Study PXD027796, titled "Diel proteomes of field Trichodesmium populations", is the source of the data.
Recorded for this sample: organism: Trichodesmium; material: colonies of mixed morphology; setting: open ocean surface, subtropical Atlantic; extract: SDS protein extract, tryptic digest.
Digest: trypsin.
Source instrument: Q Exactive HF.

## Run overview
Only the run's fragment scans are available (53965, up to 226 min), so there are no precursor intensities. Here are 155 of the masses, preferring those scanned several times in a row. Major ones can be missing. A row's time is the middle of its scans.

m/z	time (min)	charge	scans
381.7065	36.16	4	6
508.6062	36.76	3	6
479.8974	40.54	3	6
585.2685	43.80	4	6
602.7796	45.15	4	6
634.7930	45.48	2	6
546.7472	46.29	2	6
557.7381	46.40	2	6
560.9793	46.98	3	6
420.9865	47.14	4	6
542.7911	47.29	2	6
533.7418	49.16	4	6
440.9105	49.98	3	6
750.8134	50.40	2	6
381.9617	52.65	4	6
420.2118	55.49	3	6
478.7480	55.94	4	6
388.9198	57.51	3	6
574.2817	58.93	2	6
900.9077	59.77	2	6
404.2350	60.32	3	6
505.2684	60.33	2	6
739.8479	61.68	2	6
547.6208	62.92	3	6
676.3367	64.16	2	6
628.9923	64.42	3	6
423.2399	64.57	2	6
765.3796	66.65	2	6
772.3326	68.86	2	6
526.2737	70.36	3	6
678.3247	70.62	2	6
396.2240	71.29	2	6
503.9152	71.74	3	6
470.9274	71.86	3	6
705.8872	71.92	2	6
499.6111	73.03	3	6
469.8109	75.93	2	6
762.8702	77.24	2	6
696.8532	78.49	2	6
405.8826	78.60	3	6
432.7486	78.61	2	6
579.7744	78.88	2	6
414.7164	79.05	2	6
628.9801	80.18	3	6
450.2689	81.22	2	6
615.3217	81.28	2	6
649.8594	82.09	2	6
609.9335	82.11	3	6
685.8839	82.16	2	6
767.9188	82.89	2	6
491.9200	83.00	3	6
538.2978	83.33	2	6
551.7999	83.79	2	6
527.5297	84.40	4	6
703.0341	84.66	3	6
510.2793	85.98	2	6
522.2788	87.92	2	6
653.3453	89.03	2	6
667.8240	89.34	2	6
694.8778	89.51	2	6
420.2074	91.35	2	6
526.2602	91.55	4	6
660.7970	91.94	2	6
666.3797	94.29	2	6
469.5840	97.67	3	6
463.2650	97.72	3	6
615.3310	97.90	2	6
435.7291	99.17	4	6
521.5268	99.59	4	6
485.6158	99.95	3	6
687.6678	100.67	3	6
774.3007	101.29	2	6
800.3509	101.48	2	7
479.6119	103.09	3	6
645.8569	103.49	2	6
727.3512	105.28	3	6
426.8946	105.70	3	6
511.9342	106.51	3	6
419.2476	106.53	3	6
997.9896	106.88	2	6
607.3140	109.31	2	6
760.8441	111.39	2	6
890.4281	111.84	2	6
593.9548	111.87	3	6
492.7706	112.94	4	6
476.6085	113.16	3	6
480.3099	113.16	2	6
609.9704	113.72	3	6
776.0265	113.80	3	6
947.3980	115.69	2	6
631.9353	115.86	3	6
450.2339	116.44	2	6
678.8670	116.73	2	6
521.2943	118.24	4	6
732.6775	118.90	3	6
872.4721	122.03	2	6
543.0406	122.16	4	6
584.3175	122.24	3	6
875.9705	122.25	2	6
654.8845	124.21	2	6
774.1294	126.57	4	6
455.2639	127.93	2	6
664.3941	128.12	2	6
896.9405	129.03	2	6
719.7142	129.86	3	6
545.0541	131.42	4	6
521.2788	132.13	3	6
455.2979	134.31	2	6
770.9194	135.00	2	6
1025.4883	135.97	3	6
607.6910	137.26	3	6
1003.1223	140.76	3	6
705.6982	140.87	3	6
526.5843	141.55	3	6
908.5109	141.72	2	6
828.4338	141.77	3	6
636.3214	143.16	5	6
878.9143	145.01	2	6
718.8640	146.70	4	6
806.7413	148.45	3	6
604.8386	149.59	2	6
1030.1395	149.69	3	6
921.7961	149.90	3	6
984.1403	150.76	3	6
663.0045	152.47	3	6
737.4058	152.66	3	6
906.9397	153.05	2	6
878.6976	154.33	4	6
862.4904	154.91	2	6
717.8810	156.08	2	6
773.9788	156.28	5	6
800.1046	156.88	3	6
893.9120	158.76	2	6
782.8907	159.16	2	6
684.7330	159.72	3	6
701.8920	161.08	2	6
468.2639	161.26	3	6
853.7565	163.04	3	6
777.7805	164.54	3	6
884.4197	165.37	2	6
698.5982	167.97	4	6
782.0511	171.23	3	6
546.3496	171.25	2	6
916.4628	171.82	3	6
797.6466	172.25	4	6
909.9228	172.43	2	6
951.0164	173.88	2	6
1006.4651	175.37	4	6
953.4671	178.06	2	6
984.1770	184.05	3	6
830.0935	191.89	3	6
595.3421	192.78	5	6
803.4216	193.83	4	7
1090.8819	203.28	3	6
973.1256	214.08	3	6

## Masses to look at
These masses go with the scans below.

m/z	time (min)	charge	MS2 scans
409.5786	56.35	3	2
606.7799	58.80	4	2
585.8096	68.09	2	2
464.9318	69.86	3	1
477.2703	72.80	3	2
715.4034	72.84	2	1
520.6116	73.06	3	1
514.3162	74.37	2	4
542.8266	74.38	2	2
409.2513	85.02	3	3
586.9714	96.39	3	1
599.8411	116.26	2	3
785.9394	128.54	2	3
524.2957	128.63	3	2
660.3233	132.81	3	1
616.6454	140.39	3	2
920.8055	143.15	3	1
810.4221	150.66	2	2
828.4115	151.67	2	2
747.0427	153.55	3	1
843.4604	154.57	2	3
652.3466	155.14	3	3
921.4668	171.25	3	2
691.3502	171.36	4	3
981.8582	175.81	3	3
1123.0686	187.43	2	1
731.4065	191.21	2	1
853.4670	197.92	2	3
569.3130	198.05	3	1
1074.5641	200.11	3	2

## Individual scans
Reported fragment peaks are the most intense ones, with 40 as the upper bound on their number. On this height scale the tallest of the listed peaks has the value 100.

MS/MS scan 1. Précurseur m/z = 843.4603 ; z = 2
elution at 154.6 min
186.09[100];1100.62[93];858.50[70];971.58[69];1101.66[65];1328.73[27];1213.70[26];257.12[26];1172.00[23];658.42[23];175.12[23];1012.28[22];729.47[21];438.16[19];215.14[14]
Annotated peaks: y1+ (175.12), y5+ (658.42), y6+ (729.47), y7+ (858.50), y8+ (971.58), y9+ (1100.62), y10+ (1213.70), y11+ (1328.73), b2+ (186.09), b3+ (257.12)
First choice: GQATDIEIEAKEILR
Probability: 99%

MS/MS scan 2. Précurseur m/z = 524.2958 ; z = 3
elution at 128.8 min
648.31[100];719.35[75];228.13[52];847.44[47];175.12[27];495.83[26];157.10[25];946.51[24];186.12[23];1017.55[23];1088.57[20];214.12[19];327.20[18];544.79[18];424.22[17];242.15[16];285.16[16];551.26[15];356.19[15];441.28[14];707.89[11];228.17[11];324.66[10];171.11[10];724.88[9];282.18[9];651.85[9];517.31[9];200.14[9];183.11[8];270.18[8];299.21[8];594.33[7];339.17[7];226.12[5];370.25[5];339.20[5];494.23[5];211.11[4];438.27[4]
Annotated peaks: y1+ (175.12), y4+ (494.23), y5+ (551.26), y6+ (648.31), y6++ (324.66), y7+ (719.35), y8+ (847.44), y8++ (424.22), y9+ (946.51), y10+ (1017.55), y11+ (1088.57), y11++ (544.79), y12++ (594.33), y14++ (707.89), b2+ (157.10), b3+ (270.18), internal-VA (171.11), internal-NV-CO (186.12), internal-KA (200.14), internal-NV (214.12), internal-APG (226.12), internal-LN (228.13), internal-VK (228.17), internal-VAA (242.15), internal-NVA (285.16), internal-AVK (299.21), internal-VLN (327.20), internal-NVAA (356.19), internal-AAVK (370.25)
First choice: GVLNVAAVKAPGFGDR
Probability: 99%

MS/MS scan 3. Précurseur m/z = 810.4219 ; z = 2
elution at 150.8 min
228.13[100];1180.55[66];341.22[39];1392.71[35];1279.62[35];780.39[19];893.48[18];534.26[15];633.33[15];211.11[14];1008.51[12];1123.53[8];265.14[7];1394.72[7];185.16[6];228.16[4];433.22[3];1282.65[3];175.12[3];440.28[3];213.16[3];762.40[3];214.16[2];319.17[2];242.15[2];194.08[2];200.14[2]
Annotated peaks: y1+ (175.12), y3+ (319.17), y4+ (433.22), y5+ (534.26), y6+ (633.33), y7+ (780.39), y8+ (893.48), y9+ (1008.51), y10+ (1123.53), y11+ (1180.55), y12+ (1279.62), y13+ (1392.71), b2+ (228.13), b3+ (341.22), b4+ (440.28), y7-H2O+ (762.40), b2-NH3+ (211.11), a2+ (200.14), internal-LV-CO (185.16), internal-LV (213.16), internal-QL-CO (214.16), internal-QL (242.15)
First choice: VQLVGDDLFVTNGSR
Probability: 99%

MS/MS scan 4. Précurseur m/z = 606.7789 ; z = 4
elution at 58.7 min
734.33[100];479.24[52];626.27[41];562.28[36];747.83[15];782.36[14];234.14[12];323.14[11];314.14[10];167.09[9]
Annotated peaks: y2+ (234.14), y5+ (562.28), y7+ (734.33), b2+ (323.14), b4+ (479.24), b5+ (626.27), b7+ (782.36), y14-NH3++ (747.83), a1+ (167.09)
First choice: [Carbamidomethyl]-HQGVM[Oxidation]VGMGQKDSYVGDEAQSK
Probability: 35%

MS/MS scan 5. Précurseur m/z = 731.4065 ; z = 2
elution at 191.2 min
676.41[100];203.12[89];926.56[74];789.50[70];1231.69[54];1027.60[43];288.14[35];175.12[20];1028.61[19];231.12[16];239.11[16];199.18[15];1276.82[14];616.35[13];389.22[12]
Annotated peaks: y1+ (175.12), y5+ (676.41), y6+ (789.50), y7+ (926.56), y8+ (1027.60), y10+ (1231.69), y10++ (616.35), b2+ (231.12), b3+ (288.14), a2+ (203.12), internal-TH (239.11), internal-IFQ (389.22)
First choice: MVGFTHIFQLLR
Probability: 99%

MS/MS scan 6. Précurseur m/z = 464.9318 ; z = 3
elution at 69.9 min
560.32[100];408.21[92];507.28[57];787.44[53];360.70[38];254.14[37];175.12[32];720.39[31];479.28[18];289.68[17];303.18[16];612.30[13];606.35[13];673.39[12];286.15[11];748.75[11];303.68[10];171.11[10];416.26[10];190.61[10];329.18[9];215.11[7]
Annotated peaks: y1+ (175.12), y3+ (303.18), y4+ (416.26), y6+ (560.32), y7+ (673.39), y8+ (787.44), b4+ (408.21), b5+ (507.28), b5++ (254.14), b6+ (606.35), b6++ (303.68), b7+ (720.39), b7++ (360.70), y2-NH3+ (215.11), y3-NH3+ (286.15), a5+ (479.28), internal-IG (171.11), internal-GSIA (329.18)
First choice: GRGHVVNIGSIAGR
Probability: 99%

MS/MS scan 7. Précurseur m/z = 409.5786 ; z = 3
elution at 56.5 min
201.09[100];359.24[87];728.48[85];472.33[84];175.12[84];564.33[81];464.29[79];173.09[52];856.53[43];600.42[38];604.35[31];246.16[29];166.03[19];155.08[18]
Annotated peaks: y1+ (175.12), y2+ (246.16), y3+ (359.24), y4+ (472.33), y5+ (600.42), y6+ (728.48), y7+ (856.53), y8++ (464.29), y10++ (564.33), internal-AE-CO (173.09), internal-AE (201.09)
First choice: VAEAQQKLLAR
Probability: 99%

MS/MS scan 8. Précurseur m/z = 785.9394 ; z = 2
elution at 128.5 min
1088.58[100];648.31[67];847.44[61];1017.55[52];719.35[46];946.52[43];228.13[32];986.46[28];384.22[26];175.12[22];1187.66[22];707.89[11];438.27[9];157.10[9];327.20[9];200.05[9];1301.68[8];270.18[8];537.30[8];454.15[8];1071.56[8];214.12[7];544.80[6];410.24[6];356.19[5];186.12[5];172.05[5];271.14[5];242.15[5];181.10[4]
The same neutral mass as scan 2, in a different charge state and at about the same time. Recurring here: scan 2's y6+, y7+, y8+, y9+, y10+, y11+, y11++ and y14++.
Annotated peaks: y1+ (175.12), y6+ (648.31), y7+ (719.35), y8+ (847.44), y9+ (946.52), y10+ (1017.55), y11+ (1088.58), y11++ (544.80), y12+ (1187.66), y13+ (1301.68), y14++ (707.89), b2+ (157.10), b3+ (270.18), b4+ (384.22), y11-NH3+ (1071.56), b6-NH3+ (537.30), internal-NV-CO (186.12), internal-NV (214.12), internal-LN (228.13), internal-VAA (242.15), internal-VLN (327.20), internal-NVAA (356.19)
First choice: GVLNVAAVKAPGFGDR
Probability: 99%

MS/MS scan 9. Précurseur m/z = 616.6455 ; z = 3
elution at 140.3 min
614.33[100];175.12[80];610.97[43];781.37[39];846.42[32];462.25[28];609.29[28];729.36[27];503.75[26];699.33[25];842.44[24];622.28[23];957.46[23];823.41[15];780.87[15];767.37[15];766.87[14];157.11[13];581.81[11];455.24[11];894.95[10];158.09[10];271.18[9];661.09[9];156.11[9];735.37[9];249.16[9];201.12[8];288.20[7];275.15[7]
Annotated peaks: y1+ (175.12), y2+ (288.20), y4+ (614.33), y5+ (729.36), y6+ (842.44), y7+ (957.46), y13++ (846.42), b4+ (462.25), b5+ (622.28), b6+ (735.37), b8++ (503.75), b11++ (699.33), b12++ (780.87), y1-H2O+ (157.11), y1-NH3+ (158.09), y2-NH3+ (271.18), b10-NH3++ (609.29), p-NH3+++ (610.97)
First choice: RYAAC[Carbamidomethyl]IRDLDYYLR
Probability: 99%

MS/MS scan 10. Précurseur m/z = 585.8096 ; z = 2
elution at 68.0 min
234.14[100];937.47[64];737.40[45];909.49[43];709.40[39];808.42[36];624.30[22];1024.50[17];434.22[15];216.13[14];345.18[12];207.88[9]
Annotated peaks: y2+ (234.14), y4+ (434.22), b5+ (624.30), b6+ (737.40), b7+ (808.42), b8+ (937.47), b9+ (1024.50), y2-H2O+ (216.13), y3-H2O+ (345.18)
First choice: [Gln->pyro-Glu]-QLRENIAESK
Probability: 99%

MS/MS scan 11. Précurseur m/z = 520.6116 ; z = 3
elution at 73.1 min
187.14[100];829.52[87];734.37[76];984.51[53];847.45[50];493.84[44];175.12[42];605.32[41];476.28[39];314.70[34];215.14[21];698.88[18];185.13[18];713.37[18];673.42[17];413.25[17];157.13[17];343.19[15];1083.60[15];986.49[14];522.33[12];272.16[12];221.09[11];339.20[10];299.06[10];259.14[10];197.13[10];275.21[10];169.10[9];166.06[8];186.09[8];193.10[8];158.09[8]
Annotated peaks: y1+ (175.12), y4+ (476.28), y5+ (605.32), y6+ (734.37), y7+ (847.45), y8+ (984.51), y9+ (1083.60), y12++ (698.88), b2+ (221.09), b6+ (713.37), y1-NH3+ (158.09), y2-NH3+ (259.14), a2+ (193.10), internal-GQ (186.09), internal-LT-CO (187.14), internal-LT-H2O (197.13), internal-LT (215.14), internal-GQKV (413.25)
First choice: YGQKVHLEESLTR
Probability: 99%

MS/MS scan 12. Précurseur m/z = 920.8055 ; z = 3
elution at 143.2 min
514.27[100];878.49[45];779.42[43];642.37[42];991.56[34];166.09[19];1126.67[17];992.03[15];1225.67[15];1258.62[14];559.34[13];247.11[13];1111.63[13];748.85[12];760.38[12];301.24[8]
Annotated peaks: y4+ (514.27), y5+ (642.37), y6+ (779.42), y7+ (878.49), y8+ (991.56), y10+ (1225.67), b2+ (247.11)
First choice: VM[Oxidation]GFDNVKQC[Carbamidomethyl]QVLSFIVHKPNQR
Probability: 90%

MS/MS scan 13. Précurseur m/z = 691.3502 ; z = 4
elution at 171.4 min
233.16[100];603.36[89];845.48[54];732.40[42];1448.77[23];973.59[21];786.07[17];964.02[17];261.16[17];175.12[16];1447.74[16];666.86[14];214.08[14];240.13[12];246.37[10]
Annotated peaks: y1+ (175.12), y5+ (603.36), y6+ (732.40), y7+ (845.48), y8+ (973.59), y11++ (666.86), y12+ (1447.74), y17++ (964.02), b2+ (261.16), a2+ (233.16)
First choice: IFM[Oxidation]GSM[Oxidation]HGPLLVDTEEKLEPIFAR
Probability: 90%

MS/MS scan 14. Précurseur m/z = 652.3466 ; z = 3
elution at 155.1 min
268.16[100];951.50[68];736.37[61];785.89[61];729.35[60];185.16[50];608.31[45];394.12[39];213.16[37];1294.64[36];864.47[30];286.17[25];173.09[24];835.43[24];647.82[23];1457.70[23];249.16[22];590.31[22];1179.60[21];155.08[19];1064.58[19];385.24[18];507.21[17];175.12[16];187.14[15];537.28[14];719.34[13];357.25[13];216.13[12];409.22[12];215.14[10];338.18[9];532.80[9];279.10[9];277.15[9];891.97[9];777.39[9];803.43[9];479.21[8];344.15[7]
Annotated peaks: y1+ (175.12), y2+ (338.18), y3+ (409.22), y4+ (537.28), y5+ (608.31), y6+ (736.37), y7+ (864.47), y8+ (951.50), y9+ (1064.58), y9++ (532.80), y10+ (1179.60), y10++ (590.31), y11+ (1294.64), y11++ (647.82), y12+ (1457.70), y12++ (729.35), y13++ (785.89), y14++ (835.43), y15++ (891.97), b2+ (173.09), b3+ (286.17), b4+ (385.24), y6-NH3+ (719.34), b2-H2O+ (155.08), b3-H2O+ (268.16), a4+ (357.25), internal-LV-CO (185.16), internal-TL-CO (187.14), internal-LV (213.16), internal-TL (215.14), internal-SK (216.13), internal-IY-CO (249.16), internal-IY (277.15), internal-YD (279.10), internal-DDL (344.15), internal-YDD (394.12), internal-IYDD (507.21)
First choice: ATLVIYDDLSKQAQAYR
Probability: 99%

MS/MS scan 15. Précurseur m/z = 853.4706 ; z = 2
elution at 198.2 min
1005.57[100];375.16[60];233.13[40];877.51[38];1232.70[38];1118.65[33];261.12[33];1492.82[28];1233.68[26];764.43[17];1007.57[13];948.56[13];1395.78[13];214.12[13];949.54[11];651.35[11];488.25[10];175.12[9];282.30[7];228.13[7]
Annotated peaks: y1+ (175.12), y5+ (651.35), y6+ (764.43), y7+ (877.51), y8+ (948.56), y9+ (1005.57), y10+ (1118.65), y11+ (1232.70), y12+ (1395.78), y13+ (1492.82), b2+ (214.12), internal-NL (228.13), internal-PY-CO (233.13), internal-PY (261.12), internal-NPY (375.16), internal-PYNL (488.25)
First choice: VNPYNLGALIALYER
Probability: 99%

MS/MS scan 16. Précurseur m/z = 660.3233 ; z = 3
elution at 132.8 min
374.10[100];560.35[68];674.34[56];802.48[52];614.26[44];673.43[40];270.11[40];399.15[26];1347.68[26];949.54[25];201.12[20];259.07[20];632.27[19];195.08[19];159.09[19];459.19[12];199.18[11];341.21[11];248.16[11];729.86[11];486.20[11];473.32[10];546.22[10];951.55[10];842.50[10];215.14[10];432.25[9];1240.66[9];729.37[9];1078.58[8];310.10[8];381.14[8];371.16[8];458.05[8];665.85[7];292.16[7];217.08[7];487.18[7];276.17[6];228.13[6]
Annotated peaks: none
First choice: unassigned

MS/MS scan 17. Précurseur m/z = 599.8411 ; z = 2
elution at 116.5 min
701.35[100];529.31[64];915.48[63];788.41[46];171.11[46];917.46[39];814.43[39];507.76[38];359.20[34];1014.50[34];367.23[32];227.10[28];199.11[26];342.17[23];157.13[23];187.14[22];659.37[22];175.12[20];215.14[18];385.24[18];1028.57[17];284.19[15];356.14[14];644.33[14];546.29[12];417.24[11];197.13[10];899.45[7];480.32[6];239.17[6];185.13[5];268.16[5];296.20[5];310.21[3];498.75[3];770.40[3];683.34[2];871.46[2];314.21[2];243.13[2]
Annotated peaks: y1+ (175.12), y3+ (359.20), y5+ (529.31), y6+ (644.33), y7+ (701.35), y8+ (814.43), y9+ (915.48), y10+ (1028.57), b2+ (171.11), b3+ (284.19), b4+ (385.24), y3-NH3+ (342.17), y7-H2O+ (683.34), b4-H2O+ (367.23), b5-H2O+ (480.32), internal-IT-CO (187.14), internal-IT-H2O (197.13), internal-IT (215.14), internal-GIP (268.16), internal-VIT-H2O (296.20), internal-VIT (314.21)
First choice: AVITIGDGIPSR
Probability: 99%

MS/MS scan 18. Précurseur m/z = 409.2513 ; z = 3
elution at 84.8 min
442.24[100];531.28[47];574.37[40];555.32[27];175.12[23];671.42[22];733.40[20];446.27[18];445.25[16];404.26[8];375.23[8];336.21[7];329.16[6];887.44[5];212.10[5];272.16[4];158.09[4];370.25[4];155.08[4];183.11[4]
Annotated peaks: y3+ (404.26), y5+ (574.37), y6+ (671.42), y6++ (336.21), b4+ (442.24), b5+ (555.32), internal-PG (155.08)
First choice: RLGDLPGLTRK
Probability: 90%

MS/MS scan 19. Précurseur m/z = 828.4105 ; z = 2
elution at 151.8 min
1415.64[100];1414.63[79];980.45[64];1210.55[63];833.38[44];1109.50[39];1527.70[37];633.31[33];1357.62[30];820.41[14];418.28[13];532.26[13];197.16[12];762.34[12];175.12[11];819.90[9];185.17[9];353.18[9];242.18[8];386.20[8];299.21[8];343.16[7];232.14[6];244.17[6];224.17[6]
Annotated peaks: y1+ (175.12), y2+ (232.14), y4+ (532.26), y5+ (633.31), y6+ (762.34), y7+ (833.38), y8+ (980.45), y9+ (1109.50), y10+ (1210.55), y11+ (1357.62), y12+ (1414.63), y13+ (1527.70), b2+ (242.18), b3+ (299.21), b2-H2O+ (224.17), p-NH3++ (819.90), p-NH3++ isotope (820.41), y12+ isotope (1415.64)
First choice: KLGFTEFAETWNGR
Probability: 99%

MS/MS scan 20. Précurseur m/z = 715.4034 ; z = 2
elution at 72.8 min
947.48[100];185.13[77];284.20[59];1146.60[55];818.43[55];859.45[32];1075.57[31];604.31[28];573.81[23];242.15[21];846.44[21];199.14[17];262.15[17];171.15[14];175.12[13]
Annotated peaks: y1+ (175.12), y2+ (262.15), y5+ (604.31), y7+ (818.43), y8+ (947.48), y9+ (1075.57), y10+ (1146.60), y10++ (573.81), b2+ (185.13), b3+ (284.20), internal-AVA (242.15)
First choice: IAVAKETLVNESR
Probability: 99%

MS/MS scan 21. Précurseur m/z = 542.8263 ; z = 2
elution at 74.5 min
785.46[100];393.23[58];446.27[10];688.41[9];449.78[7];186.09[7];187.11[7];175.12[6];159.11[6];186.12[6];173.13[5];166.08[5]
Annotated peaks: y1+ (175.12), y4+ (446.27), y6+ (688.41), y7+ (785.46), y7++ (393.23), y8++ (449.78), b2+ (187.11), a2+ (159.11)
First choice: VSIPGK[Carbamidomethyl]LTGR
Probability: 70%

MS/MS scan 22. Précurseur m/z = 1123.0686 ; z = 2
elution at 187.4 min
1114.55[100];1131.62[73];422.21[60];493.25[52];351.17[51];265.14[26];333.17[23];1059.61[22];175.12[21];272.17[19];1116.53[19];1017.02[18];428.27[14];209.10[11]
Annotated peaks: y1+ (175.12), y2+ (272.17), y3+ (428.27), y9+ (1131.62), b3+ (351.17), b4+ (422.21), b5+ (493.25), b3-H2O+ (333.17), p-NH3++ (1114.55), internal-HA (209.10)
First choice: NVHAAYTLEDFVQSLERPR
Probability: 90%

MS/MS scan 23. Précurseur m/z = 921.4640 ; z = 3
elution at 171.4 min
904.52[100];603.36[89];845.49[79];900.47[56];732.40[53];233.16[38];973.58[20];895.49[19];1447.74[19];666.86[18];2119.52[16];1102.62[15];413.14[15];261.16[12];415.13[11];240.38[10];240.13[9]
Same neutral mass as scan 13, in a different charge state and at about the same time. Recurring here: scan 13's b2+, y5+, y6+, y7+, y8+, y11++ and y12+.
Annotated peaks: y5+ (603.36), y6+ (732.40), y7+ (845.49), y8+ (973.58), y9+ (1102.62), y11++ (666.86), y12+ (1447.74), b2+ (261.16), a2+ (233.16)
First choice: IFM[Oxidation]GSM[Oxidation]HGPLLVDTEEKLEPIFAR
Probability: 90%

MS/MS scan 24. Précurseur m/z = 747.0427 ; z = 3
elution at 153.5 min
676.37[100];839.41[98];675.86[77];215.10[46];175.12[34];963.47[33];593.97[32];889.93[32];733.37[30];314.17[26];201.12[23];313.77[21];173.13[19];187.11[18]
Annotated peaks: y1+ (175.12), y12++ (675.86), y13++ (733.37), y15++ (839.41), y16++ (889.93), y17++ (963.47), b2+ (215.10), b3+ (314.17), a2+ (187.11), y12++ isotope (676.37)
First choice: VDVFTPDDHVGDVIGDLNRR
Probability: 90%

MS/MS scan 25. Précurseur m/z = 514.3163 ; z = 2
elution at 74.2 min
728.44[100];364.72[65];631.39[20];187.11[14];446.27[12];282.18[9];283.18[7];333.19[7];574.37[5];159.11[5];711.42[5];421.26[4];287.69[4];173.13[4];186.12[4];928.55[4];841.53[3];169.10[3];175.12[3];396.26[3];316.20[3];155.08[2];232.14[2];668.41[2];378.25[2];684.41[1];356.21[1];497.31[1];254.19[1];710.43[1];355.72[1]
Annotated peaks: y1+ (175.12), y2+ (232.14), y3+ (333.19), y4+ (446.27), y5+ (574.37), y5++ (287.69), y6+ (631.39), y6++ (316.20), y7+ (728.44), y7++ (364.72), y8+ (841.53), y8++ (421.26), y9+ (928.55), b2+ (187.11), y7-H2O+ (710.43), y7-NH3+ (711.42), y7-H2O++ (355.72), y7-NH3++ (356.21), b2-H2O+ (169.10), b3-H2O+ (282.18), a2+ (159.11), internal-PG (155.08), internal-GK (186.12), internal-PGK (283.18), internal-IPGK (396.26), internal-PGKLT (497.31)
First choice: VSIPGKLTGR
Probability: 99%

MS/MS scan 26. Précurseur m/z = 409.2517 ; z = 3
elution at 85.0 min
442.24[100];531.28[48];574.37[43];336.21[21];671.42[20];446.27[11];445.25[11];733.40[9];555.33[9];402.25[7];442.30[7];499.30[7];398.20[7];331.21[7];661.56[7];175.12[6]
Same precursor as scan 18 and at about the same time. The peaks in common include scan 18's b4+, b5+, y5+, y6+ and y6++.
Annotated peaks: y5+ (574.37), y6+ (671.42), y6++ (336.21), b4+ (442.24), b5+ (555.33)
First choice: RLGDLPGLTRK
Probability: 90%

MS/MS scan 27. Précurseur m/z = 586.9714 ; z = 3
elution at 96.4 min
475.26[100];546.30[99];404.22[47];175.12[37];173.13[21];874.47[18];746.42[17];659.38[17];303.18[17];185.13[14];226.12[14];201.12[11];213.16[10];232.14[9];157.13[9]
Annotated peaks: y1+ (175.12), y2+ (232.14), y3+ (303.18), y4+ (404.22), y5+ (475.26), y6+ (546.30), y7+ (659.38), y8+ (746.42), y10+ (874.47), internal-LA-CO (157.13), internal-SL-CO (173.13), internal-LA (185.13), internal-SL (201.12), internal-PAG (226.12)
First choice: AGTLTGSEPAGASLAATAGR
Probability: 90%

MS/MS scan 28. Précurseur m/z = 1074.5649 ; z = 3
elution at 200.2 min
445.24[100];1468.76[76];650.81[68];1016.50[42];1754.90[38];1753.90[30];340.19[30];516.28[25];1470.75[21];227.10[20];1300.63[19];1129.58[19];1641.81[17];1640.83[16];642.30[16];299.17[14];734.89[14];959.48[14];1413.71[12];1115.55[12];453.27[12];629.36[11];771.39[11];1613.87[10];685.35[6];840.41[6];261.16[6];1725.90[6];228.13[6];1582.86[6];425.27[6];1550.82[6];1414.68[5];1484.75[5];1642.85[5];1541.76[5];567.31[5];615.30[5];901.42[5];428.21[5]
Annotated peaks: y2+ (261.16), y4+ (445.24), y5+ (516.28), y6+ (629.36), y10+ (959.48), y11+ (1016.50), y12+ (1129.58), y15+ (1468.76), y15++ (734.89), b9+ (901.42), b11+ (1115.55), b12++ (615.30), b13+ (1300.63), b13++ (650.81), b14+ (1413.71), b15+ (1484.75), b16+ (1541.76), b16++ (771.39), b17+ (1640.83), b18+ (1753.90), y4-NH3+ (428.21), b13-NH3++ (642.30), internal-PE (227.10), internal-LN (228.13), internal-LNA (299.17), internal-LPE (340.19), internal-LPEL (453.27), internal-PELIGG (567.31), b18+ isotope (1754.90)
First choice: DATRNQSGATLNAIAGVLPELIGGSADLAPSNK
Probability: 99%

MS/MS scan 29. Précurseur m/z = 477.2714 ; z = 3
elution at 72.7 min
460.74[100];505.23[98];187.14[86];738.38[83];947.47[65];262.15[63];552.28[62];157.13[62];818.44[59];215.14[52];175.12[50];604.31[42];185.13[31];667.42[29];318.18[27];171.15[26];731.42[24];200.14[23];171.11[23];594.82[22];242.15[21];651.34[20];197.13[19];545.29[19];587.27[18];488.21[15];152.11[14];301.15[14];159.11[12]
The same neutral mass as scan 20, in a different charge state and at about the same time. Recurring here: scan 20's b2+, y1+, y2+, y5+, y7+ and y8+.
Annotated peaks: y1+ (175.12), y2+ (262.15), y4+ (505.23), y5+ (604.31), y7+ (818.44), y8+ (947.47), b2+ (185.13), y4-NH3+ (488.21), y5-NH3+ (587.27), a2+ (157.13), internal-AV (171.11), internal-TL-CO (187.14), internal-TL-H2O (197.13), internal-AK (200.14), internal-TL (215.14), internal-AVA (242.15)
First choice: IAVAKETLVNESR
Probability: 99%

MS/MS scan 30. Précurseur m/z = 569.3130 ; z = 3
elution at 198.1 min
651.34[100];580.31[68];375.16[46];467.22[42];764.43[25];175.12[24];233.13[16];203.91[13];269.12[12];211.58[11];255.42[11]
Same neutral mass as scan 15, at another charge and at about the same time. Shared peaks include scan 15's y1+, y5+ and y6+.
Annotated peaks: y1+ (175.12), y3+ (467.22), y4+ (580.31), y5+ (651.34), y6+ (764.43), internal-NPY (375.16)
First choice: VNPYNLGALIALYER
Probability: 90%

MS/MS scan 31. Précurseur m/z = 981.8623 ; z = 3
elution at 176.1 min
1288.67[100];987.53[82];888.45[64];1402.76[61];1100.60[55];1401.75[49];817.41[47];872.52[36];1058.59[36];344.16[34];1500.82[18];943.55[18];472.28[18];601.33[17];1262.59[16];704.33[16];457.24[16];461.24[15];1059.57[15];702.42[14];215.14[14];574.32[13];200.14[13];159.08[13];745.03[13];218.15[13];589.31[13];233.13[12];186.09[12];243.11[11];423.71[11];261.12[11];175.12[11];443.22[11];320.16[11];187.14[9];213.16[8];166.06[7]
Annotated peaks: y2+ (218.15), y4+ (461.24), y5+ (574.32), y6+ (702.42), y8+ (872.52), y9+ (943.55), y9++ (472.28), y10+ (1058.59), y12+ (1288.67), y13+ (1401.75), y14+ (1500.82), b2+ (200.14), b5+ (589.31), b6+ (704.33), b7+ (817.41), b8+ (888.45), b9+ (987.53), b10+ (1100.60), b11++ (601.33), b4-NH3+ (443.22), b6-NH3++ (344.16), internal-TG (159.08), internal-GQ (186.09), internal-LT-CO (187.14), internal-VL (213.16), internal-LT (215.14), internal-GGQ (243.11), y13+ isotope (1402.76)
First choice: KAM[Oxidation]LEDIAVLTGGQVITEDAGLKLENAK
Probability: 99%

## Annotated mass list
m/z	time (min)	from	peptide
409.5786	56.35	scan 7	VAEAQQKLLAR
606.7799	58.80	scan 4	[Carbamidomethyl]-HQGVM[Oxidation]VGMGQKDSYVGDEAQSK (only a guess)
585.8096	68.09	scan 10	[Gln->pyro-Glu]-QLRENIAESK
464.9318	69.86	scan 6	GRGHVVNIGSIAGR
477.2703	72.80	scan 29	IAVAKETLVNESR
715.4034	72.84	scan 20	IAVAKETLVNESR
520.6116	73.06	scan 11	YGQKVHLEESLTR
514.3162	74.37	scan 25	VSIPGKLTGR
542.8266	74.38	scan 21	VSIPGK[Carbamidomethyl]LTGR (uncertain)
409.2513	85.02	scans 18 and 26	RLGDLPGLTRK
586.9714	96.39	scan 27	AGTLTGSEPAGASLAATAGR
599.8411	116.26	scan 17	AVITIGDGIPSR
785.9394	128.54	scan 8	GVLNVAAVKAPGFGDR
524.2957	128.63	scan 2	GVLNVAAVKAPGFGDR
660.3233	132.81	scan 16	no label
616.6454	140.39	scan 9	RYAAC[Carbamidomethyl]IRDLDYYLR
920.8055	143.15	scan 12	VM[Oxidation]GFDNVKQC[Carbamidomethyl]QVLSFIVHKPNQR
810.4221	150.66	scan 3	VQLVGDDLFVTNGSR
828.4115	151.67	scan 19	KLGFTEFAETWNGR
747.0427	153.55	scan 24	VDVFTPDDHVGDVIGDLNRR
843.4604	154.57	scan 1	GQATDIEIEAKEILR
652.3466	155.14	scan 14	ATLVIYDDLSKQAQAYR
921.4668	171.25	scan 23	IFM[Oxidation]GSM[Oxidation]HGPLLVDTEEKLEPIFAR
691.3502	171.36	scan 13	IFM[Oxidation]GSM[Oxidation]HGPLLVDTEEKLEPIFAR
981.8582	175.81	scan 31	KAM[Oxidation]LEDIAVLTGGQVITEDAGLKLENAK
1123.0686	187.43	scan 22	NVHAAYTLEDFVQSLERPR
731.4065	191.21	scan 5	MVGFTHIFQLLR
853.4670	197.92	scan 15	VNPYNLGALIALYER
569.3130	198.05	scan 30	VNPYNLGALIALYER
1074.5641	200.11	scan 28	DATRNQSGATLNAIAGVLPELIGGSADLAPSNK